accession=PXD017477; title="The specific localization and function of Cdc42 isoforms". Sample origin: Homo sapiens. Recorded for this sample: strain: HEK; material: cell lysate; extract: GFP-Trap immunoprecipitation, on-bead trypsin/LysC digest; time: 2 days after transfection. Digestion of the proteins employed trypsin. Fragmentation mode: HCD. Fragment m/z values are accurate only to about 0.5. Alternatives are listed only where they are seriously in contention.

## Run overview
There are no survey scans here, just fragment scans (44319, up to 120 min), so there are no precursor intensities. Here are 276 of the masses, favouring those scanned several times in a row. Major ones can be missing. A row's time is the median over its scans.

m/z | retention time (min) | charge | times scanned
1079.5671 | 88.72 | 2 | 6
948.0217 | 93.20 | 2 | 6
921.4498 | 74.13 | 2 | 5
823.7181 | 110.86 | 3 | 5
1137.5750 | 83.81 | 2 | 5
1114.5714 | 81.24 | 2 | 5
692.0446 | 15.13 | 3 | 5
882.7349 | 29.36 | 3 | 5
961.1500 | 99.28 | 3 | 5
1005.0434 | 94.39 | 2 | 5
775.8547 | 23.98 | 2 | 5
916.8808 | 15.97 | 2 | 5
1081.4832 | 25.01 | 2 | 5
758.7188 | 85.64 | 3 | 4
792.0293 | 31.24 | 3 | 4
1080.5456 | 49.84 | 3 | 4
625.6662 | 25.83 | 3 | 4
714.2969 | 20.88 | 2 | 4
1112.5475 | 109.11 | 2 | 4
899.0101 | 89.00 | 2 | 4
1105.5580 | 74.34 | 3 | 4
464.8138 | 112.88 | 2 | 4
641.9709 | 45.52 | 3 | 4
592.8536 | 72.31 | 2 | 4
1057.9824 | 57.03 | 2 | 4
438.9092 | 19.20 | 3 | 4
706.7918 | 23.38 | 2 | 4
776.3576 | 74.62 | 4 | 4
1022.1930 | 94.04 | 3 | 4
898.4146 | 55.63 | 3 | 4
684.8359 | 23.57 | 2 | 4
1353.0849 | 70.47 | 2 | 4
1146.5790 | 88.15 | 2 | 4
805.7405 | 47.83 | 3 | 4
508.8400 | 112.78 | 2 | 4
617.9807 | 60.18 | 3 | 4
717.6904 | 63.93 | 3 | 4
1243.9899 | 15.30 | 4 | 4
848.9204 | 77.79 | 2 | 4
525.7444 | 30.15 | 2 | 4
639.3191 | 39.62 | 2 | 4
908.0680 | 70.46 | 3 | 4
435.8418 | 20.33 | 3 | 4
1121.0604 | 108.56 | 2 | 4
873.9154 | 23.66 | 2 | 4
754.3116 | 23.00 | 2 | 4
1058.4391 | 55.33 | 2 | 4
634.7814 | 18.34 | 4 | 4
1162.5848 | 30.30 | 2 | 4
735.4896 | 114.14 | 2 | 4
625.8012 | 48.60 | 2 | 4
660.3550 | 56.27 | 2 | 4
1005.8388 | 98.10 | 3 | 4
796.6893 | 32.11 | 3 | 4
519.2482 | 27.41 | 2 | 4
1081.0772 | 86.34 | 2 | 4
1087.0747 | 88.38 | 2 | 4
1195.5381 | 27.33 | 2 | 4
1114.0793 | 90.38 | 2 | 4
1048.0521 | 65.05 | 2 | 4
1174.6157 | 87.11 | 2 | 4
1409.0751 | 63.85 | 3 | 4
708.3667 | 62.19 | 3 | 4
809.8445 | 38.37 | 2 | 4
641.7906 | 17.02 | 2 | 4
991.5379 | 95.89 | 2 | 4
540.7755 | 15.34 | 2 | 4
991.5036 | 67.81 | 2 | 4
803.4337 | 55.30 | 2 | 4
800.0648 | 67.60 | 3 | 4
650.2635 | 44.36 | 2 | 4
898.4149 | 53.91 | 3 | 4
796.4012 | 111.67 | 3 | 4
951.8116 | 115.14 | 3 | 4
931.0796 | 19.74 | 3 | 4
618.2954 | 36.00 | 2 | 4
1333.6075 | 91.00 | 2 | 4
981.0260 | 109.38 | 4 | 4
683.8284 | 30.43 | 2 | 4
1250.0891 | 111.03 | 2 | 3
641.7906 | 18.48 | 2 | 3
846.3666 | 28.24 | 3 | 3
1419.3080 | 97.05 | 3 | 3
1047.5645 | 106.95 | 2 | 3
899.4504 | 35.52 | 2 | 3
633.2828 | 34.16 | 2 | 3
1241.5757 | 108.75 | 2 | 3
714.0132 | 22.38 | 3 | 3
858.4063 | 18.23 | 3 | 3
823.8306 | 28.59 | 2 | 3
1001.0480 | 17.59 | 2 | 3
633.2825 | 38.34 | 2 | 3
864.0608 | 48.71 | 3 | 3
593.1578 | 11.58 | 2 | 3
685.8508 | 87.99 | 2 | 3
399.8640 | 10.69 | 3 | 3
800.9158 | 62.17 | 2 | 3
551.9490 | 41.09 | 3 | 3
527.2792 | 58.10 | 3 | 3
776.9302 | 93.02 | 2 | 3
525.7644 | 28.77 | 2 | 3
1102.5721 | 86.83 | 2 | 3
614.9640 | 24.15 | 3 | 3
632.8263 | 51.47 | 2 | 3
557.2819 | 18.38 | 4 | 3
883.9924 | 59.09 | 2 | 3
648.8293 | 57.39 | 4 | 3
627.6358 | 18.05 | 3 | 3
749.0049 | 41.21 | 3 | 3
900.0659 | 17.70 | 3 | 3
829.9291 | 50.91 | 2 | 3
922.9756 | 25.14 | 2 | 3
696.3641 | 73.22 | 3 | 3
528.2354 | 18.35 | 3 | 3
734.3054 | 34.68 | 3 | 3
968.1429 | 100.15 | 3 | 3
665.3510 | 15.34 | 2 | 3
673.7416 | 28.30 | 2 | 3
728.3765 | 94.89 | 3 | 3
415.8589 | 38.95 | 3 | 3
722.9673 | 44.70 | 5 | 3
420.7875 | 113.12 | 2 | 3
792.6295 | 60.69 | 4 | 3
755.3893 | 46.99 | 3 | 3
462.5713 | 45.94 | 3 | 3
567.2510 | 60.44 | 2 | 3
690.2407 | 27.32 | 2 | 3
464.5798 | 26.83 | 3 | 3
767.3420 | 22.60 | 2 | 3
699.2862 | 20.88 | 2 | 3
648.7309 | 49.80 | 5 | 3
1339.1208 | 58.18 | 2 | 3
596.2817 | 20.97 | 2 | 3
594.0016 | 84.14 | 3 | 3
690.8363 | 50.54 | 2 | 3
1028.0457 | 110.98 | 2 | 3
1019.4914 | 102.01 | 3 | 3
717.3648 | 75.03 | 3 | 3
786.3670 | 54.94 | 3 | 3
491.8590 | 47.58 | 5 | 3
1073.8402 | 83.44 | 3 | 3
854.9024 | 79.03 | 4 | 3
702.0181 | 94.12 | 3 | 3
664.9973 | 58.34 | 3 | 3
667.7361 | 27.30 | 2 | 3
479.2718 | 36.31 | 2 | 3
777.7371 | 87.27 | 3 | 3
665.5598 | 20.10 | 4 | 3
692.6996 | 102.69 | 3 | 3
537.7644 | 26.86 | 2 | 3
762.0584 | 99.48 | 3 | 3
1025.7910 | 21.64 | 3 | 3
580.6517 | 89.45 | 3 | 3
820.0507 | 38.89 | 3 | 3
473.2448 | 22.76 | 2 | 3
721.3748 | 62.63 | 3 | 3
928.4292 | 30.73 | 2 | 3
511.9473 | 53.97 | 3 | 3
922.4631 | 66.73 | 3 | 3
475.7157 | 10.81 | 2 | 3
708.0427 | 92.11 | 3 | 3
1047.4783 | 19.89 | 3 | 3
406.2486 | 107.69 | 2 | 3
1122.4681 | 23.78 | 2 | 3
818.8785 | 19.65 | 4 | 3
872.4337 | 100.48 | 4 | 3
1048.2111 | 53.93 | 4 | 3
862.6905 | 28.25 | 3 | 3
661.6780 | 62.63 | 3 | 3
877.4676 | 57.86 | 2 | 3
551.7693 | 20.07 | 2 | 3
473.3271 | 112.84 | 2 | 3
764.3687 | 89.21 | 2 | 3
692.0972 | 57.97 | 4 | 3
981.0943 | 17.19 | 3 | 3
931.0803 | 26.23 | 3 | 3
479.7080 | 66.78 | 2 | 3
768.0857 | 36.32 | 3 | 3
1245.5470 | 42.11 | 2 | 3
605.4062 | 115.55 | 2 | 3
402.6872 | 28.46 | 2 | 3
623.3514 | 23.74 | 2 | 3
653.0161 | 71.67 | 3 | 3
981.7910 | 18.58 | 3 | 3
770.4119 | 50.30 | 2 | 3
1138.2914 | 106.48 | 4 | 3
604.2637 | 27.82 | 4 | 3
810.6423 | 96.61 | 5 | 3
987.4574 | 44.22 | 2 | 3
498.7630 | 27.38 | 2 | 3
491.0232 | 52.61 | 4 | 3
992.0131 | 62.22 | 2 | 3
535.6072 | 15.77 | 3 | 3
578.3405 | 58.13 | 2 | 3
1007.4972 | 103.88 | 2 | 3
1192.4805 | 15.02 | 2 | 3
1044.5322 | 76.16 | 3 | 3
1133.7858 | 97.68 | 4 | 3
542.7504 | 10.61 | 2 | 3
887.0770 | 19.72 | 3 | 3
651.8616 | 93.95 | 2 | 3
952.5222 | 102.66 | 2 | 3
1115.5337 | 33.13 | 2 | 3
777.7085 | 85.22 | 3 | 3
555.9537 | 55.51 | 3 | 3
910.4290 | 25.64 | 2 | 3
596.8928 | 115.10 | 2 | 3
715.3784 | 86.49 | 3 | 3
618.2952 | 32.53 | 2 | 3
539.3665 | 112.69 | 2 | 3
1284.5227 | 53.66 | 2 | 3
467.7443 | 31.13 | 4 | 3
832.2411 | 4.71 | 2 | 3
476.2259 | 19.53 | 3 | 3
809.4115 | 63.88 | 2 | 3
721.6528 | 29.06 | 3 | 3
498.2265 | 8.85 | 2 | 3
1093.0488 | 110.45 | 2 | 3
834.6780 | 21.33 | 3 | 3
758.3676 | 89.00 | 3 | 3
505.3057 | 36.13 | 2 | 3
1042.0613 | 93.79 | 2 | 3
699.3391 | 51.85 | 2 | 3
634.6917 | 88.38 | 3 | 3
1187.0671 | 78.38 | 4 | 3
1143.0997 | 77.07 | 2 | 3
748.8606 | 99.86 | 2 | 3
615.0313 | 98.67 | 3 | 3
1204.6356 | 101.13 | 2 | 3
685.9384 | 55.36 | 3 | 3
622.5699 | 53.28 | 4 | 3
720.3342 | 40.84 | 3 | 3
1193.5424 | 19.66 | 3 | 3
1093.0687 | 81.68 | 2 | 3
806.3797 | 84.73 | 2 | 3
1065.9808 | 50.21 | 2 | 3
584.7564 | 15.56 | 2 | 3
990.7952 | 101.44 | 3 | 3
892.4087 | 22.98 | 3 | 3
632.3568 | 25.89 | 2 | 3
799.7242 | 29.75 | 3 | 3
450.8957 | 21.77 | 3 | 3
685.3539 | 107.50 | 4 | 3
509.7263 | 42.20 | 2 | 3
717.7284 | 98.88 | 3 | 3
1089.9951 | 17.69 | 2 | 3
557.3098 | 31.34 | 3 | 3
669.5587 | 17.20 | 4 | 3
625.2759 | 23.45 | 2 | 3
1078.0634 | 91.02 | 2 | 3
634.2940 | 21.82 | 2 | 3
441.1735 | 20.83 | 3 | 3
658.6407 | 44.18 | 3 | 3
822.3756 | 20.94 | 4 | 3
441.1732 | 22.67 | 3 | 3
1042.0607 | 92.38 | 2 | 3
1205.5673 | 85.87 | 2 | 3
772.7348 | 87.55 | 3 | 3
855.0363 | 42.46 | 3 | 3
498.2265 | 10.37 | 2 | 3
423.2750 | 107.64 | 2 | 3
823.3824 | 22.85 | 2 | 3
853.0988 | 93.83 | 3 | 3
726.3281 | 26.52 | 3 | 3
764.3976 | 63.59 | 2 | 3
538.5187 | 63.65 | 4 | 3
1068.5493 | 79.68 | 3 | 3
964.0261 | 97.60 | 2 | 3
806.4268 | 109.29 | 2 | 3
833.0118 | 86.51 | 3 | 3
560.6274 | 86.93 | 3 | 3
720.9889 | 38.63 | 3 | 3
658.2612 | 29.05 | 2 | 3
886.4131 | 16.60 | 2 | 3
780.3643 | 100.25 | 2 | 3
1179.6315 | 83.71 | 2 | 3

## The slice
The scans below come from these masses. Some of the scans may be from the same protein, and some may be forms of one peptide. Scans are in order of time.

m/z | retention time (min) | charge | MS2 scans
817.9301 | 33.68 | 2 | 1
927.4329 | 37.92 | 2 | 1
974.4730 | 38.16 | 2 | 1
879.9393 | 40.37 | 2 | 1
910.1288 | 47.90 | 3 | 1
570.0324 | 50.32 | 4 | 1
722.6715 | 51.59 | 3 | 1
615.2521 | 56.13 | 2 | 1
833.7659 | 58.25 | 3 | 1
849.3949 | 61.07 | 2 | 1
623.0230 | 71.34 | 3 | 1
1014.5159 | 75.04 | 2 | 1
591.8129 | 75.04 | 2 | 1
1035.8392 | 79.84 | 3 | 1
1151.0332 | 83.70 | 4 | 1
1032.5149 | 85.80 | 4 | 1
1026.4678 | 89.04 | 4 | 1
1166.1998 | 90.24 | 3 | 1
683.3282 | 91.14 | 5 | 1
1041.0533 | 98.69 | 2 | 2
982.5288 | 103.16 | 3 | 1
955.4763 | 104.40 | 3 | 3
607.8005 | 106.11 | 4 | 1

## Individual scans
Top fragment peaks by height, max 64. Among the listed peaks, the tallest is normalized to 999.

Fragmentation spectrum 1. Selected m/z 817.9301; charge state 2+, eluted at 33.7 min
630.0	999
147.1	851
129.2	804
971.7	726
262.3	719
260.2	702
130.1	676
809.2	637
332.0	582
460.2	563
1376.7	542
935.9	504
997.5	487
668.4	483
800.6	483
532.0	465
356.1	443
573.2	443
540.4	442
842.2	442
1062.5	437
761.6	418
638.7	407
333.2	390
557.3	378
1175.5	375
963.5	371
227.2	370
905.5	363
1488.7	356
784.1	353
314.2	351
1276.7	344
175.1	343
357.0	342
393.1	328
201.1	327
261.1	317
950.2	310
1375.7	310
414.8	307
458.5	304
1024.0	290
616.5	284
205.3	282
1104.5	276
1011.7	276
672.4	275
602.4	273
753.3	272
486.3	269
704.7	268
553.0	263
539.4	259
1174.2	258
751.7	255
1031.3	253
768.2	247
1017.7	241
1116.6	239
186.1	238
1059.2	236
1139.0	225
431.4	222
Assignment: SRSQGCSEQVLTVLK
Est. probability: 0.90
Peaks accounted for: [(147.1, "y1"), (260.2, "y2"), (460.2, "y4"), (672.4, "y6"), (800.6, "y7"), (963.5, "b9"), (1062.5, "b10"), (532.0, "b10^2"), (1175.5, "b11"), (1276.7, "b12"), (1375.7, "b13"), (1488.7, "b14"), (129.2, "y1-18"), (227.2, "b2-17"), (314.2, "b3-17"), (602.4, "b6-17"), (431.4, "a4"), (809.2, "precursor-18^2")]

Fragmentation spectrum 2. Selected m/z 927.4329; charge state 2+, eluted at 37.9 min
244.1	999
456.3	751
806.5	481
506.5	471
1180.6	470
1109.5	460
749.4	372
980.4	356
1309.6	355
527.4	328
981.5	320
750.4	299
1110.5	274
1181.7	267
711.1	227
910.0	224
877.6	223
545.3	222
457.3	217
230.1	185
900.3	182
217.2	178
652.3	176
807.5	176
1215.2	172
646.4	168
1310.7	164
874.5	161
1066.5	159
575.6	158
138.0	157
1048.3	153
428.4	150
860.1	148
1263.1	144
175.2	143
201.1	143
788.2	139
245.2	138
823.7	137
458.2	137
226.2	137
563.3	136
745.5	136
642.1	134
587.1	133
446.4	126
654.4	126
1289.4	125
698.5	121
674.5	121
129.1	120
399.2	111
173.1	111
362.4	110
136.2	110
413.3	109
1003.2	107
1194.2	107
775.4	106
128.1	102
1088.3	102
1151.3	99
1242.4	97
Assignment: VTDTQEAECAGPPVPDPK
Est. probability: 0.90
Peaks accounted for: [(244.1, "y2"), (456.3, "y4"), (652.3, "y6"), (749.4, "y7"), (806.5, "y8"), (877.6, "y9"), (980.4, "y10"), (1109.5, "y11"), (1180.6, "y12"), (1309.6, "y13"), (201.1, "b2"), (545.3, "b5"), (874.5, "b8"), (1048.3, "b10"), (129.1, "y1-18"), (226.2, "y2-18"), (399.2, "b4-18"), (527.4, "b5-18"), (173.1, "a2"), (457.3, "y4 13C"), (807.5, "y8 13C"), (1110.5, "y11 13C"), (1181.7, "y12 13C"), (1310.7, "y13 13C")]

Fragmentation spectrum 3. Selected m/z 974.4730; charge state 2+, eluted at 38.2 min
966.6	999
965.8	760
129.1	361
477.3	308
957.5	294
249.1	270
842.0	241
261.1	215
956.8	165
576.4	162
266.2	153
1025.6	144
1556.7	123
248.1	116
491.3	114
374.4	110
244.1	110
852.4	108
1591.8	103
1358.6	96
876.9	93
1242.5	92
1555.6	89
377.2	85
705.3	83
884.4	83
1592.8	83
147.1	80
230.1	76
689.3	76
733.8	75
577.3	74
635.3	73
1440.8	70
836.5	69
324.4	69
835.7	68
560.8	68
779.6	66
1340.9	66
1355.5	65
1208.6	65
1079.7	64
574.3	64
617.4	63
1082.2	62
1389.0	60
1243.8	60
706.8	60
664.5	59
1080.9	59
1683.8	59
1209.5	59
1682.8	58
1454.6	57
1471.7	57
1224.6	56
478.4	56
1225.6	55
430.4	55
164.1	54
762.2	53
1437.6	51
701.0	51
Assignment: QHQNTMEDKFIVCLNK
Est. probability: 0.90
Peaks accounted for: [(147.1, "y1"), (261.1, "y2"), (374.4, "y3"), (477.3, "y4"), (576.4, "y5"), (689.3, "y6"), (836.5, "y7"), (1079.7, "y9"), (1208.6, "y10"), (1440.8, "y12"), (1682.8, "y14"), (842.0, "y14^2"), (266.2, "b2"), (1471.7, "b12"), (129.1, "y1-18"), (248.1, "b2-18"), (249.1, "b2-17"), (377.2, "b3-17"), (491.3, "b4-17"), (852.4, "b7-17"), (1355.5, "b11-17"), (1556.7, "b13-18"), (965.8, "precursor-18^2"), (478.4, "y4 13C"), (577.3, "y5 13C"), (1209.5, "y10 13C"), (1683.8, "y14 13C")]

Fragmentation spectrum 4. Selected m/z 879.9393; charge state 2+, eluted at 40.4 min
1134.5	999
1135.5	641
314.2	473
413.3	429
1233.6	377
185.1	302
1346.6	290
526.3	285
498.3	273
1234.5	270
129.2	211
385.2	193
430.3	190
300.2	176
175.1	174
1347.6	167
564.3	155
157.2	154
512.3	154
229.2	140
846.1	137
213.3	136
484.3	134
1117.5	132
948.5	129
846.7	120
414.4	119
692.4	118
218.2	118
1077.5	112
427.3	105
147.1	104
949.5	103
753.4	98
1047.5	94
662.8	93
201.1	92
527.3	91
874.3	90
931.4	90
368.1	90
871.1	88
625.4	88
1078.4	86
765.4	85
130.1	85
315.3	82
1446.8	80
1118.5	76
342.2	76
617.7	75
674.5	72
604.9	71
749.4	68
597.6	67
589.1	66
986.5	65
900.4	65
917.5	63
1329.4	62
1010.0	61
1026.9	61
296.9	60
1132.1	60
Assignment: LAEVLVGEQQQCQDAK
Est. probability: 0.90
Peaks accounted for: [(147.1, "y1"), (218.2, "y2"), (564.3, "y5"), (692.4, "y6"), (948.5, "y8"), (1077.5, "y9"), (1134.5, "y10"), (1233.6, "y11"), (1346.6, "y12"), (185.1, "b2"), (314.2, "b3"), (413.3, "b4"), (526.3, "b5"), (625.4, "b6"), (129.2, "y1-18"), (201.1, "y2-17"), (931.4, "y8-17"), (1117.5, "y10-17"), (157.2, "a2"), (385.2, "a4"), (498.3, "a5"), (871.1, "precursor-18^2"), (414.4, "b4 13C"), (527.3, "b5 13C"), (1078.4, "y9 13C"), (1118.5, "y10-17 13C"), (1135.5, "y10 13C"), (1234.5, "y11 13C"), (1347.6, "y12 13C")]

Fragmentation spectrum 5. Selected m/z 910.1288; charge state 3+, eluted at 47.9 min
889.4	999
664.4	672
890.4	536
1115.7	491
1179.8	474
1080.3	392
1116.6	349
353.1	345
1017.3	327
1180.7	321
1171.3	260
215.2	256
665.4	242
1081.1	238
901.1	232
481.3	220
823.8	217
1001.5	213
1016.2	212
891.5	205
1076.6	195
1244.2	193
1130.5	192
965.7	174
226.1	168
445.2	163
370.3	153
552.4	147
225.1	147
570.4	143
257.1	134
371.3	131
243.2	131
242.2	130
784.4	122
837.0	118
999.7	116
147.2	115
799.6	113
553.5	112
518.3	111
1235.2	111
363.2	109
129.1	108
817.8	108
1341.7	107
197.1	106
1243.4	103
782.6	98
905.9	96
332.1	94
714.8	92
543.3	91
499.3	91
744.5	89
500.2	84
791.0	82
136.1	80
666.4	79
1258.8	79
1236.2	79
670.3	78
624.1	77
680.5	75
Assignment: ELQQAQTTRPESTQIQPQPGFCIK
Est. probability: 0.90
Peaks accounted for: [(147.2, "y1"), (363.2, "y3"), (664.4, "y6"), (889.4, "y8"), (445.2, "y8^2"), (1017.3, "y9"), (1130.5, "y10"), (1258.8, "y11"), (837.0, "y15^2"), (965.7, "y17^2"), (1016.2, "y18^2"), (1080.3, "y19^2"), (1115.7, "y20^2"), (1179.8, "y21^2"), (243.2, "b2"), (499.3, "b4"), (570.4, "b5"), (1235.2, "b22^2"), (129.1, "y1-18"), (242.2, "y2-18"), (905.9, "y16-18^2"), (225.1, "b2-18"), (353.1, "b3-18"), (481.3, "b4-18"), (791.0, "b14-18^2"), (215.2, "a2"), (670.3, "a6"), (665.4, "y6 13C"), (890.4, "y8 13C")]

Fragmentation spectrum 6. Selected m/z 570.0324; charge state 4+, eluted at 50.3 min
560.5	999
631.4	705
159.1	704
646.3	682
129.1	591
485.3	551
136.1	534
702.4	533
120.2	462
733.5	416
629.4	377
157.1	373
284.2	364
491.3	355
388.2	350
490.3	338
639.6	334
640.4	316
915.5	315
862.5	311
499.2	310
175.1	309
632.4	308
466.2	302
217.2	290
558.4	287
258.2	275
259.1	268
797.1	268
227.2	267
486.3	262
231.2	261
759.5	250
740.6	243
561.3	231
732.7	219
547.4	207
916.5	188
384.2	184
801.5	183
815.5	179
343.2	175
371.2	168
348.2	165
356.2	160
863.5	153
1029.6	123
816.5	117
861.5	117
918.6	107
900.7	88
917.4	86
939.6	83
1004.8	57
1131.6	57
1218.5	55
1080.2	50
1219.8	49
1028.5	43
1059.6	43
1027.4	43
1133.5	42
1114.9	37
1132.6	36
Assignment: QSGEPFLQDGSCINVAPHLHK
Est. probability: 0.90
Peaks accounted for: [(284.2, "y2"), (631.4, "y5"), (702.4, "y6"), (801.5, "y7"), (915.5, "y8"), (1028.5, "y9"), (1131.6, "y10"), (499.2, "b5"), (646.3, "b6"), (759.5, "b7"), (1059.6, "b10"), (129.1, "y1-18"), (384.2, "b4-18"), (120.2, "imm(F)"), (632.4, "y5 13C"), (916.5, "y8 13C"), (1132.6, "y10 13C")]

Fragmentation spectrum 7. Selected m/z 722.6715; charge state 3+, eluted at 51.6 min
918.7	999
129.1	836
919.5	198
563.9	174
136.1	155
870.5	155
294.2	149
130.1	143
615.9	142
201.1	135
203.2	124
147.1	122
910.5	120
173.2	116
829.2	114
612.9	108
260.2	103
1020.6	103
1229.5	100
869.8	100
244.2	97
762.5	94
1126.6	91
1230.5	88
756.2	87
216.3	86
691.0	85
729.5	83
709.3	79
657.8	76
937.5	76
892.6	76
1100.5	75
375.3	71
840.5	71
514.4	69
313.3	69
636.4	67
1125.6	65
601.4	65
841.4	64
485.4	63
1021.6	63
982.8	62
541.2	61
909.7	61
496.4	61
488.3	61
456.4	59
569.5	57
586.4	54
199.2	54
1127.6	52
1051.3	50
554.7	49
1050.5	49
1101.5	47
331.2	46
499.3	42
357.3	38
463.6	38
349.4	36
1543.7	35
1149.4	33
Assignment: DSKPPGNLKECSPWMSDFK
Est. probability: 0.90
Peaks accounted for: [(147.1, "y1"), (294.2, "y2"), (496.4, "y4"), (910.5, "y7"), (499.3, "y8^2"), (1100.5, "y9"), (1229.5, "y10"), (869.8, "y15^2"), (918.7, "y16^2"), (612.9, "y16^3"), (203.2, "b2"), (331.2, "b3"), (129.1, "y1-18"), (1101.5, "y9 13C"), (1230.5, "y10 13C")]

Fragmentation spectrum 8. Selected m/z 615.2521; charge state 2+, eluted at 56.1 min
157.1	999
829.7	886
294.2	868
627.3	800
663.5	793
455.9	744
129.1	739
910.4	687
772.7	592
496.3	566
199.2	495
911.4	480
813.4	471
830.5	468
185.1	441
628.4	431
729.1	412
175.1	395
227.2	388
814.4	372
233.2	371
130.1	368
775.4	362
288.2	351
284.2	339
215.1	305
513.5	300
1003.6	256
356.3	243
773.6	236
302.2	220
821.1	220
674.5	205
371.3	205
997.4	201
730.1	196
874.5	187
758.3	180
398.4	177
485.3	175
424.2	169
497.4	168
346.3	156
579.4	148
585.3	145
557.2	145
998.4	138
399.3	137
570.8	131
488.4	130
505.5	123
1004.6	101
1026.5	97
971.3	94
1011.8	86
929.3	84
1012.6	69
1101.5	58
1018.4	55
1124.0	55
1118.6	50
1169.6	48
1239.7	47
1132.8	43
Against scan 7, the neutral mass is about 936.50 Da lighter. Shared peaks include that scan's y2, y4 and y7.
Assignment: ECSPWMSDFK
Est. probability: 0.90
Peaks accounted for: [(294.2, "y2"), (496.3, "y4"), (627.3, "y5"), (813.4, "y6"), (910.4, "y7"), (455.9, "y7^2"), (997.4, "y8"), (233.2, "b2"), (129.1, "y1-18"), (398.4, "y6-18^2"), (215.1, "b2-18"), (302.2, "b3-18"), (585.3, "b5-18"), (497.4, "y4 13C"), (628.4, "y5 13C"), (911.4, "y7 13C"), (998.4, "y8 13C")]

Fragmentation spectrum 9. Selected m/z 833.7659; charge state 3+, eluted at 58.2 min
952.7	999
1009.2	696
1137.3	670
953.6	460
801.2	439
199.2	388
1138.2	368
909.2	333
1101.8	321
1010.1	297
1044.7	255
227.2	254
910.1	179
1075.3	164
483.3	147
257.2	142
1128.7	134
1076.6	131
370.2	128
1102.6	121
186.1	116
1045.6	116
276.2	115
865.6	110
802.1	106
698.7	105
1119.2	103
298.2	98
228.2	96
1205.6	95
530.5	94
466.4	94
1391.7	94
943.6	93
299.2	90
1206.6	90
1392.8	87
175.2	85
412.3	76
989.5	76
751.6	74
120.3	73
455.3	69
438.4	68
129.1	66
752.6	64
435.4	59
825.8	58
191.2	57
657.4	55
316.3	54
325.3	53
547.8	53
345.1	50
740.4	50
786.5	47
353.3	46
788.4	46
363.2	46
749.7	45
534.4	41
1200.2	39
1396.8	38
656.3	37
Assignment: IIANALSSEPACLAEIEEDKARR
Est. probability: 0.90
Peaks accounted for: [(175.2, "y1"), (530.5, "y4"), (801.2, "y14^2"), (865.6, "y15^2"), (909.2, "y16^2"), (952.7, "y17^2"), (1009.2, "y18^2"), (1044.7, "y19^2"), (1101.8, "y20^2"), (1137.3, "y21^2"), (227.2, "b2"), (298.2, "b3"), (412.3, "b4"), (483.3, "b5"), (656.3, "y11-18^2"), (943.6, "y17-18^2"), (466.4, "b5-17"), (199.2, "a2"), (455.3, "a5")]

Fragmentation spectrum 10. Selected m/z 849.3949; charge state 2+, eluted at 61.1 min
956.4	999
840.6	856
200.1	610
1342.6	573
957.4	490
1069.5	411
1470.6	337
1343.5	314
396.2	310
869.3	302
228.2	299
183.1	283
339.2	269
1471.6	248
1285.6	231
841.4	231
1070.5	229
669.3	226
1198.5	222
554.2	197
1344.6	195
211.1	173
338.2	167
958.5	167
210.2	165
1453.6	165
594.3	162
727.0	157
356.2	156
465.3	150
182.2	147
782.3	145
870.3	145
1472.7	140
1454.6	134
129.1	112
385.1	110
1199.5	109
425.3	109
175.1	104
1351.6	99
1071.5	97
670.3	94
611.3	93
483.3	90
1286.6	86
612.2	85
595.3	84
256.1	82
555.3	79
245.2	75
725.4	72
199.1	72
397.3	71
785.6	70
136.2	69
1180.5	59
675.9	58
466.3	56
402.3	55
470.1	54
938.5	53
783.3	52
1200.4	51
Assignment: QVQGSEISSIDEFCR
Est. probability: 0.90
Peaks accounted for: [(175.1, "y1"), (425.3, "y3"), (554.2, "y4"), (669.3, "y5"), (782.3, "y6"), (869.3, "y7"), (956.4, "y8"), (1069.5, "y9"), (1198.5, "y10"), (1285.6, "y11"), (1342.6, "y12"), (1470.6, "y13"), (785.6, "y14^2"), (228.2, "b2"), (356.2, "b3"), (938.5, "y8-18"), (1180.5, "y10-18"), (1453.6, "y13-17"), (727.0, "y13-18^2"), (210.2, "b2-18"), (211.1, "b2-17"), (338.2, "b3-18"), (339.2, "b3-17"), (396.2, "b4-17"), (483.3, "b5-17"), (611.3, "b6-18"), (725.4, "b7-17"), (200.1, "a2"), (385.1, "a4"), (840.6, "precursor-18^2"), (397.3, "b4-17 13C"), (555.3, "y4 13C"), (670.3, "y5 13C"), (783.3, "y6 13C"), (870.3, "y7 13C"), (957.4, "y8 13C"), (1070.5, "y9 13C"), (1199.5, "y10 13C"), (1286.6, "y11 13C"), (1343.5, "y12 13C"), (1454.6, "y13-17 13C"), (1471.6, "y13 13C")]

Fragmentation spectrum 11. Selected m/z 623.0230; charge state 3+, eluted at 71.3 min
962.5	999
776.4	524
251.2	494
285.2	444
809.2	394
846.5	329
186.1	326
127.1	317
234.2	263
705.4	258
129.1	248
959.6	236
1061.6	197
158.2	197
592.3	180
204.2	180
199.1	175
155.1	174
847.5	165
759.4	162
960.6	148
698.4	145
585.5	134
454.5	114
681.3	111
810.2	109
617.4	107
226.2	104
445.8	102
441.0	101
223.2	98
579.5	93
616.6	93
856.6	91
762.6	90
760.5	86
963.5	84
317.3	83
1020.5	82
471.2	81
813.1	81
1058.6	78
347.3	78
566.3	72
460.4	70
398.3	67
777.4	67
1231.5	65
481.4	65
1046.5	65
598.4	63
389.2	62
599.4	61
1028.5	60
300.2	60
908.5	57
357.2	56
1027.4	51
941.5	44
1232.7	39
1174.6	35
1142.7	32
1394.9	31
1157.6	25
Assignment: LHSEVDKVLSGLEILSK
Est. probability: 0.99
Peaks accounted for: [(234.2, "y2"), (347.3, "y3"), (460.4, "y4"), (759.4, "y7"), (846.5, "y8"), (959.6, "y9"), (1058.6, "y10"), (809.2, "y15^2"), (251.2, "b2"), (566.3, "b5"), (681.3, "b6"), (908.5, "b8"), (389.2, "b11^3"), (129.1, "y1-18"), (941.5, "y9-18"), (471.2, "y9-18^2"), (445.8, "b8-18^2"), (223.2, "a2"), (760.5, "y7 13C"), (847.5, "y8 13C"), (960.6, "y9 13C")]

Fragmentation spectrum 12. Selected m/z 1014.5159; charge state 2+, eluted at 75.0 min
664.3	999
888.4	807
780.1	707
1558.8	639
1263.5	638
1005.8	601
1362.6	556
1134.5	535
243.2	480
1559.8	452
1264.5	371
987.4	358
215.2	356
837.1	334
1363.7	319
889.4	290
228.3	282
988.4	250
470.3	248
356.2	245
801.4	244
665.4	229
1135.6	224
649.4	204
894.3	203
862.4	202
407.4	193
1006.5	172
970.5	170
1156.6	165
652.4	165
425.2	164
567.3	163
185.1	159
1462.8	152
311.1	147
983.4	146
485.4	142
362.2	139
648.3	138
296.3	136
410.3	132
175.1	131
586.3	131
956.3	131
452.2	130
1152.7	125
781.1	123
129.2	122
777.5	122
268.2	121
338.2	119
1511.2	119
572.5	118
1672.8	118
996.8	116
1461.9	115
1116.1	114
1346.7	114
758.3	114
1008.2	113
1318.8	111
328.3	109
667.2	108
Assignment: ELLNPVVEFVSHPSTTCR
Est. probability: 0.90
Peaks accounted for: [(175.1, "y1"), (664.3, "y6"), (801.4, "y7"), (888.4, "y8"), (987.4, "y9"), (1134.5, "y10"), (1263.5, "y11"), (1362.6, "y12"), (1558.8, "y14"), (780.1, "y14^2"), (1672.8, "y15"), (837.1, "y15^2"), (243.2, "b2"), (356.2, "b3"), (470.3, "b4"), (894.3, "b8"), (1461.9, "b13"), (362.2, "y3-17"), (338.2, "b3-18"), (452.2, "b4-18"), (648.3, "b6-18"), (649.4, "b6-17"), (1346.7, "b12-18"), (215.2, "a2"), (328.3, "a3"), (567.3, "b5 or y5"), (1005.8, "precursor-18^2"), (665.4, "y6 13C"), (889.4, "y8 13C"), (988.4, "y9 13C"), (1135.6, "y10 13C"), (1264.5, "y11 13C"), (1363.7, "y12 13C"), (1559.8, "y14 13C")]

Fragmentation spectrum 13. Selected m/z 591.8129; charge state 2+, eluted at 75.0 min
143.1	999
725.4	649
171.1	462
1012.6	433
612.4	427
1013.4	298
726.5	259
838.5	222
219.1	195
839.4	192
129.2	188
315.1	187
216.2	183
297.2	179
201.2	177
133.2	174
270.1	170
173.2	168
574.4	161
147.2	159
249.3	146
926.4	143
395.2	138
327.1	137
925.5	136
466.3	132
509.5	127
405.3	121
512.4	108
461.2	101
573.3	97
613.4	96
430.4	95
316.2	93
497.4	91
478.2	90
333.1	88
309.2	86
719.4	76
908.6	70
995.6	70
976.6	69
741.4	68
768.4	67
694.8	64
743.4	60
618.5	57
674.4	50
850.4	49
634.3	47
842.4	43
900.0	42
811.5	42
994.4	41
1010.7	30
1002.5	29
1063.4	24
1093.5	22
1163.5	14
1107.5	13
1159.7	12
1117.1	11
Assignment: GLSSLLCNFTK
Est. probability: 0.90
Peaks accounted for: [(147.2, "y1"), (395.2, "y3"), (509.5, "y4"), (612.4, "y5"), (725.4, "y6"), (838.5, "y7"), (925.5, "y8"), (1012.6, "y9"), (171.1, "b2"), (674.4, "b7"), (129.2, "y1-18"), (908.6, "y8-17"), (994.4, "y9-18"), (995.6, "y9-17"), (327.1, "b4-18"), (143.1, "a2"), (613.4, "y5 13C"), (726.5, "y6 13C"), (1013.4, "y9 13C")]

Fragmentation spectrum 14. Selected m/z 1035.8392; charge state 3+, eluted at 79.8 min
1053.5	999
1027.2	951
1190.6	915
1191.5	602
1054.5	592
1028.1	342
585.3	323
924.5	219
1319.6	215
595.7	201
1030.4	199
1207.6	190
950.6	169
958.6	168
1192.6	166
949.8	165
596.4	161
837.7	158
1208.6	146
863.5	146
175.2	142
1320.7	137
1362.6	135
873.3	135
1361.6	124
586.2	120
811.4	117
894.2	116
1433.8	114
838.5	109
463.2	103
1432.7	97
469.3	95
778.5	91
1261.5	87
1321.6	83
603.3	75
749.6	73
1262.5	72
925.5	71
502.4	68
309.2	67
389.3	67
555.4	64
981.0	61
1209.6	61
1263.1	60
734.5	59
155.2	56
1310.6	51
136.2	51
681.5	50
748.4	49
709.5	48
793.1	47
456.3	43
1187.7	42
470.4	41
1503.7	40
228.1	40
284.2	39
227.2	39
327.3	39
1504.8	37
Assignment: GRELEPELEPGPGPGSALEPGEEFEIVDR
Est. probability: 0.99
Peaks accounted for: [(175.2, "y1"), (389.3, "y3"), (502.4, "y4"), (778.5, "y6"), (1190.6, "y10"), (1319.6, "y11"), (1432.7, "y12"), (1503.7, "y13"), (873.3, "y16^2"), (1027.2, "y20^2"), (1261.5, "y24^2"), (456.3, "b4"), (585.3, "b5"), (811.4, "b7"), (924.5, "b8"), (1053.5, "b9"), (1207.6, "b11"), (1361.6, "b13"), (681.5, "b13^2"), (837.7, "b17^2"), (894.2, "b18^2"), (958.6, "b19^2"), (749.6, "b15-18^2"), (793.1, "b16-18^2"), (586.2, "b5 13C"), (925.5, "b8 13C"), (1054.5, "b9 13C"), (1191.5, "y10 13C"), (1208.6, "b11 13C"), (1320.7, "y11 13C"), (1504.8, "y13 13C")]

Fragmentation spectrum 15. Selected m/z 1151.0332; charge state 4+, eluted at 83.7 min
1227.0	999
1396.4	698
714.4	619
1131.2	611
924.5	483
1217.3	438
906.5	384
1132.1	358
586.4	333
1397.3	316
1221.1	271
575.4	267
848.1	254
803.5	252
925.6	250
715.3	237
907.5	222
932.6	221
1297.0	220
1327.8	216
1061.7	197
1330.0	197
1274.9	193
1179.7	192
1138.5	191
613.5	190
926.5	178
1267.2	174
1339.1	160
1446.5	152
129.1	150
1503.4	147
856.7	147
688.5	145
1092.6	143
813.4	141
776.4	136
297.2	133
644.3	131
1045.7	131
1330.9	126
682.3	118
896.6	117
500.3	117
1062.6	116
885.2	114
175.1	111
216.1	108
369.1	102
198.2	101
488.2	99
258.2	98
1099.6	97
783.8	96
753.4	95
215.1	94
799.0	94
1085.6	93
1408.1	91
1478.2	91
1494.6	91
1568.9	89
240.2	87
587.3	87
Assignment: IEEKLTPLPEDNSMNVDQDGDPSDRMEVQEQEEDISSLIR
Est. probability: 0.99
Peaks accounted for: [(175.1, "y1"), (575.4, "y5"), (688.5, "y6"), (803.5, "y7"), (932.6, "y8"), (1061.7, "y9"), (1131.2, "y19^2"), (1217.3, "y21^2"), (1274.9, "y22^2"), (1339.1, "y23^2"), (1396.4, "y24^2"), (1227.0, "y32^3"), (500.3, "b4"), (613.5, "b5"), (714.4, "b6"), (924.5, "b8"), (856.7, "b15^2"), (1138.5, "b30^3"), (1267.2, "b33^3"), (1179.7, "y20-18^2"), (896.6, "a8"), (715.3, "b6 13C"), (925.6, "b8 13C"), (1062.6, "y9 13C")]

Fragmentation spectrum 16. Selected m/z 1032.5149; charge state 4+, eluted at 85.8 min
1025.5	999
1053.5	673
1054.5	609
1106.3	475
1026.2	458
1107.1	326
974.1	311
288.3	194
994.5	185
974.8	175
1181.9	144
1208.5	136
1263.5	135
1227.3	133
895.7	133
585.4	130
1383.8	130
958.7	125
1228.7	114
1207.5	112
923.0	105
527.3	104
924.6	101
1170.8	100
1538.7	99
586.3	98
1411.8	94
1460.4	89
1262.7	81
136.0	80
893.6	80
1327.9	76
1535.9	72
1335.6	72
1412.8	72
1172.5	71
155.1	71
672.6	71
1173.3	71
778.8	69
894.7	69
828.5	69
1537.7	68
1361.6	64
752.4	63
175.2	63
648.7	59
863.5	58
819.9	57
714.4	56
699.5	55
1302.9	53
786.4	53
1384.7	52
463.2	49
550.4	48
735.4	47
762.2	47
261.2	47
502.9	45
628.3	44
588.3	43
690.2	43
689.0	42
Assignment: GRELEPELEPGPGPGSALEPGEEFEIVDRSQLPGPGDLR picked at isotope +1
Est. probability: 0.40
Peaks accounted for: [(175.2, "y1"), (288.3, "y2"), (762.2, "y14^2"), (1106.3, "y20^2"), (1170.8, "y21^2"), (1227.3, "y22^2"), (1262.7, "y23^2"), (1411.8, "y27^2"), (1460.4, "y28^2"), (974.1, "y28^3"), (1025.5, "y30^3"), (585.4, "b5"), (924.6, "b8"), (1053.5, "b9"), (527.3, "b9^2"), (1207.5, "b11"), (1361.6, "b13"), (958.7, "b19^2"), (1302.9, "b25^2")]

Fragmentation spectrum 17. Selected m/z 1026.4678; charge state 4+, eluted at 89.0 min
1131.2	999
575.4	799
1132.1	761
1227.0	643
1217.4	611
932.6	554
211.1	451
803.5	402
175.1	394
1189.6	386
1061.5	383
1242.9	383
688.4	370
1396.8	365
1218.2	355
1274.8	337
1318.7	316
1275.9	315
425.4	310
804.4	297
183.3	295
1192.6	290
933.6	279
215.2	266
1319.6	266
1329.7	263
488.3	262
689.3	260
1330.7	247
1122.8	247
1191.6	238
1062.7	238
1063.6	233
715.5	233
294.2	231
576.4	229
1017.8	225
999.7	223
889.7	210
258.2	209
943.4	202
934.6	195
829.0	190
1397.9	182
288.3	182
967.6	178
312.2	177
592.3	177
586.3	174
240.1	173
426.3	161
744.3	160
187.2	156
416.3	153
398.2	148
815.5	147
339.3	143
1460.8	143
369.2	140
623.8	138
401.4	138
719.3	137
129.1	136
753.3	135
Assignment: LTPLPEDNSMNVDQDGDPSDRMEVQEQEEDISSLIR picked at isotope +1
Est. probability: 0.70
Not ruled out: LTPLPEDNSMNVDQ[+0.9840]DGDPSDRMEVQEQEEDISSLIR (confidence 0.10)
A deamidated peptide is hard to tell from a heavier isotope of the unmodified one.
Peaks accounted for, taking the likeliest candidate: [(175.1, "y1"), (288.3, "y2"), (401.4, "y3"), (488.3, "y4"), (575.4, "y5"), (688.4, "y6"), (803.5, "y7"), (932.6, "y8"), (1061.5, "y9"), (1189.6, "y10"), (1318.7, "y11"), (1131.2, "y19^2"), (1217.4, "y21^2"), (1274.8, "y22^2"), (215.2, "b2"), (312.2, "b3"), (425.4, "b4"), (967.6, "b9"), (1329.7, "y23-18^2"), (294.2, "b3-18"), (187.2, "a2"), (576.4, "y5 13C"), (933.6, "y8 13C"), (1062.7, "y9 13C"), (1319.6, "y11 13C")]

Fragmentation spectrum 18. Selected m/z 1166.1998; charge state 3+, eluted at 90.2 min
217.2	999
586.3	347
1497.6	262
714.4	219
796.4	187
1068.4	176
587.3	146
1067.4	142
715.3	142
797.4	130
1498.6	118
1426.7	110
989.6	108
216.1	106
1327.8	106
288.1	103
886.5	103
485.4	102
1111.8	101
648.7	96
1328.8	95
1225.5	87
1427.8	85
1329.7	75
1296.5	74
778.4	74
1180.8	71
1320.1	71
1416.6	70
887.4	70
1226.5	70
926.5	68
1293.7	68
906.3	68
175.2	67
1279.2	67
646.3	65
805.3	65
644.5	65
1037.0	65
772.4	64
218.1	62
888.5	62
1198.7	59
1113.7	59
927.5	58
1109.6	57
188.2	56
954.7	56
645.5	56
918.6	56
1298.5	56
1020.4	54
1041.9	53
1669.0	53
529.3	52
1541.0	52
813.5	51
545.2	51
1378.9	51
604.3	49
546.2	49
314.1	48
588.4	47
Assignment: GETCARLGLIPCNM[+15.9949]VSEIQADDEEMMDQLLR
Est. probability: 0.45
Not ruled out: GETCARLGLIPCNMVSEIQADDEEM[+15.9949]MDQLLR (confidence 0.05); GETCARLGLIPCNMVSEIQADDEEMM[+15.9949]DQLLR (confidence 0.05)
These differ only in where the modification sits.
Peaks accounted for, taking the likeliest candidate: [(175.2, "y1"), (529.3, "y4"), (644.5, "y5"), (906.3, "y7"), (918.6, "y15^2"), (1298.5, "y22^2"), (1111.8, "b11"), (1109.6, "b21^2"), (1296.5, "b24^2"), (714.4, "b7-17"), (288.1, "b3 or y2")]

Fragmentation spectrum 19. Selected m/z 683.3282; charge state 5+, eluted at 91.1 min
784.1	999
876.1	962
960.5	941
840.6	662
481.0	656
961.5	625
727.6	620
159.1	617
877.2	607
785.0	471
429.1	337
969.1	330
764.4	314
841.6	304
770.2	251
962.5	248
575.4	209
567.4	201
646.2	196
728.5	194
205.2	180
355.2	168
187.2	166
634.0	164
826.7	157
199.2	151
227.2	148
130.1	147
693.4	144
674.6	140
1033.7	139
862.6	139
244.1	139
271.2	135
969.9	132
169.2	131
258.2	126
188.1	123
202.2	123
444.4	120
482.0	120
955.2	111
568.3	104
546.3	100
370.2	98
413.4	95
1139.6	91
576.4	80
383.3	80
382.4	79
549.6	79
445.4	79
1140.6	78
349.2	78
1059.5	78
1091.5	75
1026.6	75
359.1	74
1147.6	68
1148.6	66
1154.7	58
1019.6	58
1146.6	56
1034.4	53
Assignment: REEMTDDRAWYLIAWENSSVPVAFSHFR
Est. probability: 0.99
Peaks accounted for: [(693.4, "y5"), (764.4, "y6"), (960.5, "y8"), (481.0, "y8^2"), (1059.5, "y9"), (1146.6, "y10"), (674.6, "y12^2"), (784.1, "b12^2"), (840.6, "b13^2"), (876.1, "b14^2"), (969.1, "b15^2"), (1033.7, "b16^2"), (258.2, "a2"), (546.3, "y4 or b4"), (727.6, "b11^2 or b17^3"), (159.1, "imm(W)"), (961.5, "y8 13C")]

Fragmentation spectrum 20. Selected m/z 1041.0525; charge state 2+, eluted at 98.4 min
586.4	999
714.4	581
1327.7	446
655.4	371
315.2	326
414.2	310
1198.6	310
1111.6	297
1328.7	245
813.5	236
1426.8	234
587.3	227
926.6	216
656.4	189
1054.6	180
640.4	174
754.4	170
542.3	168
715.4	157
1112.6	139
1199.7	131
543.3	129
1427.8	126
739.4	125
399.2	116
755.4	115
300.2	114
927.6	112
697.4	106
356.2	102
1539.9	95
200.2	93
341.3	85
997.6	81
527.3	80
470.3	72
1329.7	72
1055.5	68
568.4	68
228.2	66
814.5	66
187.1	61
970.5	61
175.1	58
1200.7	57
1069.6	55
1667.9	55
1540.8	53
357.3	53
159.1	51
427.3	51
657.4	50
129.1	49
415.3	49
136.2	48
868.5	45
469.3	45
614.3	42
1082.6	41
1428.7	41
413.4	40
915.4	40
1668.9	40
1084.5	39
Assignment: no peptide assigned

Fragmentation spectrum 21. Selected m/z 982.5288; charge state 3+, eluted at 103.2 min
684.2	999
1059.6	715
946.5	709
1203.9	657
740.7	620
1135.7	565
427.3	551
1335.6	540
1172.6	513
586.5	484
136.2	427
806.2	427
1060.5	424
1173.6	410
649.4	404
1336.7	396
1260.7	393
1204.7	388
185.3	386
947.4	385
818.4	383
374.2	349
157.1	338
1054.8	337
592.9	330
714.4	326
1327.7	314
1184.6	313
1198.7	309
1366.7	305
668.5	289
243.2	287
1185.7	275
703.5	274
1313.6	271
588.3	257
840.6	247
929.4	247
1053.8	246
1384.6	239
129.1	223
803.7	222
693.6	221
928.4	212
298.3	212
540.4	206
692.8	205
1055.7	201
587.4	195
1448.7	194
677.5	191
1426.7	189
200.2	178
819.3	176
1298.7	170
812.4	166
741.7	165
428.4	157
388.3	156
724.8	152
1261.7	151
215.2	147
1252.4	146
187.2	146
Assignment: AILELHYSQELSLLYLLQDDVDRAK
Est. probability: 0.99
Peaks accounted for: [(374.2, "y3"), (588.3, "y5"), (703.5, "y6"), (818.4, "y7"), (946.5, "y8"), (1059.6, "y9"), (1172.6, "y10"), (1335.6, "y11"), (668.5, "y11^2"), (1448.7, "y12"), (724.8, "y12^2"), (1053.8, "y18^2"), (1203.9, "y20^2"), (185.3, "b2"), (298.3, "b3"), (427.3, "b4"), (540.4, "b5"), (677.5, "b6"), (1184.6, "b10"), (592.9, "b10^2"), (1384.6, "b12"), (692.8, "b12^2"), (806.2, "b14^2"), (129.1, "y1-18"), (200.2, "y2-18"), (928.4, "y8-18"), (929.4, "y8-17"), (157.1, "a2"), (649.4, "b11^2 or a6"), (840.6, "b7 or y21^3"), (136.2, "imm(Y)"), (428.4, "b4 13C"), (819.3, "y7 13C"), (947.4, "y8 13C"), (1060.5, "y9 13C"), (1173.6, "y10 13C"), (1185.7, "b10 13C"), (1336.7, "y11 13C")]

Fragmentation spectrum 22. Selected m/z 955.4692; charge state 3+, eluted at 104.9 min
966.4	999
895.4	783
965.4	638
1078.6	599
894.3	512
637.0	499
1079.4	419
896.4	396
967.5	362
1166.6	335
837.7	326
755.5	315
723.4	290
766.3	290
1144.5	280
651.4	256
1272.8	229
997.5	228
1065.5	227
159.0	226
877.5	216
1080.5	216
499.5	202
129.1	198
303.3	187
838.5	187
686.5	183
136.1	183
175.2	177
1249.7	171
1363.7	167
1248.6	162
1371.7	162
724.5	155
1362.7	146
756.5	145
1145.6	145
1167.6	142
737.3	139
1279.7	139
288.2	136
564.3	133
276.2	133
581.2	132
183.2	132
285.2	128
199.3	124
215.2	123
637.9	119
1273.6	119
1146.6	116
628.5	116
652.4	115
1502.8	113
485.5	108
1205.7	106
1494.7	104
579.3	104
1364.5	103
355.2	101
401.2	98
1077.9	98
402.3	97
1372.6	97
Assignment: QDQRVEQLFQVMNGILAQDSACSQR
Est. probability: 0.90
Peaks accounted for: [(175.2, "y1"), (303.3, "y2"), (564.3, "y5"), (651.4, "y6"), (766.3, "y7"), (894.3, "y8"), (965.4, "y9"), (1078.6, "y10"), (1248.6, "y12"), (1362.7, "y13"), (997.5, "b8"), (499.5, "b8^2"), (1144.5, "b9"), (637.0, "b10^2"), (1371.7, "b11"), (686.5, "b11^2"), (1502.8, "b12"), (837.7, "b14^2"), (285.2, "y2-18"), (877.5, "y8-17"), (355.2, "b3-17"), (1272.8, "b10 or b23-18^2"), (652.4, "y6 13C"), (1079.4, "y10 13C"), (1145.6, "b9 13C"), (1372.6, "b11 13C")]

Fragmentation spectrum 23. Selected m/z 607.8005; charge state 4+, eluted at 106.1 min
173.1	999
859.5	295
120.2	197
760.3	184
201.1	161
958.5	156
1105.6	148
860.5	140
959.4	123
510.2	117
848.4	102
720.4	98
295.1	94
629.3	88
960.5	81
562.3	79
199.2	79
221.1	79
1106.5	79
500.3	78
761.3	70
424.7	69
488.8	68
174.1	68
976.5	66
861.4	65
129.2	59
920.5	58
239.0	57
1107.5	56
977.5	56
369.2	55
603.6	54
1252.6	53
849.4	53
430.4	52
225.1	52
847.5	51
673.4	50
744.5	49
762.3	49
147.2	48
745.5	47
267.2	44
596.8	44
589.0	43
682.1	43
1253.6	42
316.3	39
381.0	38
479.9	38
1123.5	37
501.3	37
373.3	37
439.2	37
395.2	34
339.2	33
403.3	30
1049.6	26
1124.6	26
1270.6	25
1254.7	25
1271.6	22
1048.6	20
Assignment: SLDADHAPLQQFFVVMEHCLK
Est. probability: 0.90
Peaks accounted for: [(147.2, "y1"), (500.3, "y4"), (629.3, "y5"), (760.3, "y6"), (859.5, "y7"), (958.5, "y8"), (479.9, "y8^2"), (1105.6, "y9"), (1252.6, "y10"), (201.1, "b2"), (316.3, "b3"), (920.5, "b9"), (589.0, "b11^2"), (129.2, "y1-18"), (369.2, "b4-18"), (173.1, "a2"), (120.2, "imm(F)"), (761.3, "y6 13C"), (860.5, "y7 13C"), (1106.5, "y9 13C"), (1253.6, "y10 13C")]

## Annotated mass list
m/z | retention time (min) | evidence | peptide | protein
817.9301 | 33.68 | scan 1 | SRSQGCSEQVLTVLK | PRKDC
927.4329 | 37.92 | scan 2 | VTDTQEAECAGPPVPDPK | TTC1
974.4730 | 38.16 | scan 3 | QHQNTMEDKFIVCLNK | PRKDC
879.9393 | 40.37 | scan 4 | LAEVLVGEQQQCQDAK | HAUS4
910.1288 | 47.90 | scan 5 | ELQQAQTTRPESTQIQPQPGFCIK | PIH1D1
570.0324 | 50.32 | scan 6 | QSGEPFLQDGSCINVAPHLHK | KDM3B
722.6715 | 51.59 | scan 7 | DSKPPGNLKECSPWMSDFK | PRKDC
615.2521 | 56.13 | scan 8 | ECSPWMSDFK | PRKDC
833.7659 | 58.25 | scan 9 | IIANALSSEPACLAEIEEDKARR | PRKDC
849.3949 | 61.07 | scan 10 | QVQGSEISSIDEFCR | VPS28
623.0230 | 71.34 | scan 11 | LHSEVDKVLSGLEILSK | INPPL1
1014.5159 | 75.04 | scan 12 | ELLNPVVEFVSHPSTTCR | PRKDC
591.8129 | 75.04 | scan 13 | GLSSLLCNFTK | PRKDC
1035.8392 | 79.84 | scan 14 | GRELEPELEPGPGPGSALEPGEEFEIVDR | RUFY1
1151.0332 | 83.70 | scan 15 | IEEKLTPLPEDNSMNVDQDGDPSDRMEVQEQEEDISSLIR | PRKDC
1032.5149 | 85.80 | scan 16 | GRELEPELEPGPGPGSALEPGEEFEIVDRSQLPGPGDLR picked at isotope +1 (only a guess) | RUFY1, if the peptide is right
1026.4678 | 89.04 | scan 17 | LTPLPEDNSMNVDQDGDPSDRMEVQEQEEDISSLIR picked at isotope +1 (uncertain) | PRKDC, if the peptide is right
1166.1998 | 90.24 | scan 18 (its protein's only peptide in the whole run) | GETCARLGLIPCNM[+15.9949]VSEIQADDEEMMDQLLR (only a guess) | RIMBP2, if the peptide is right (rests on one peptide)
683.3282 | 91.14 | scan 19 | REEMTDDRAWYLIAWENSSVPVAFSHFR | NAA40
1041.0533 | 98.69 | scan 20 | no label | -
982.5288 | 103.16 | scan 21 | AILELHYSQELSLLYLLQDDVDRAK | PRKDC
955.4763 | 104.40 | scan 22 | QDQRVEQLFQVMNGILAQDSACSQR | PRKDC
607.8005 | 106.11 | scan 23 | SLDADHAPLQQFFVVMEHCLK | RUFY1

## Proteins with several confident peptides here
- Scans 1, 3, 7, 8, 9, 12, 13, 15, 21 and 22: 10 peptides of DNA-dependent protein kinase catalytic subunit (PRKDC, P78527). These scans cover residues 226-236, 2351-2366, 2453-2470, 3076-3100, 3193-3232, 3288-3302, 3336-3358, 3673-3691 and 3760-3784 of its 4128 residues. Scan 17 may belong here too.
- Scans 14 and 23: 2 peptides of RUN and FYVE domain-containing protein 1 (RUFY1, Q96T51). These scans cover residues 13-41 and 137-157 of its 708 residues. Scan 16 may belong here too.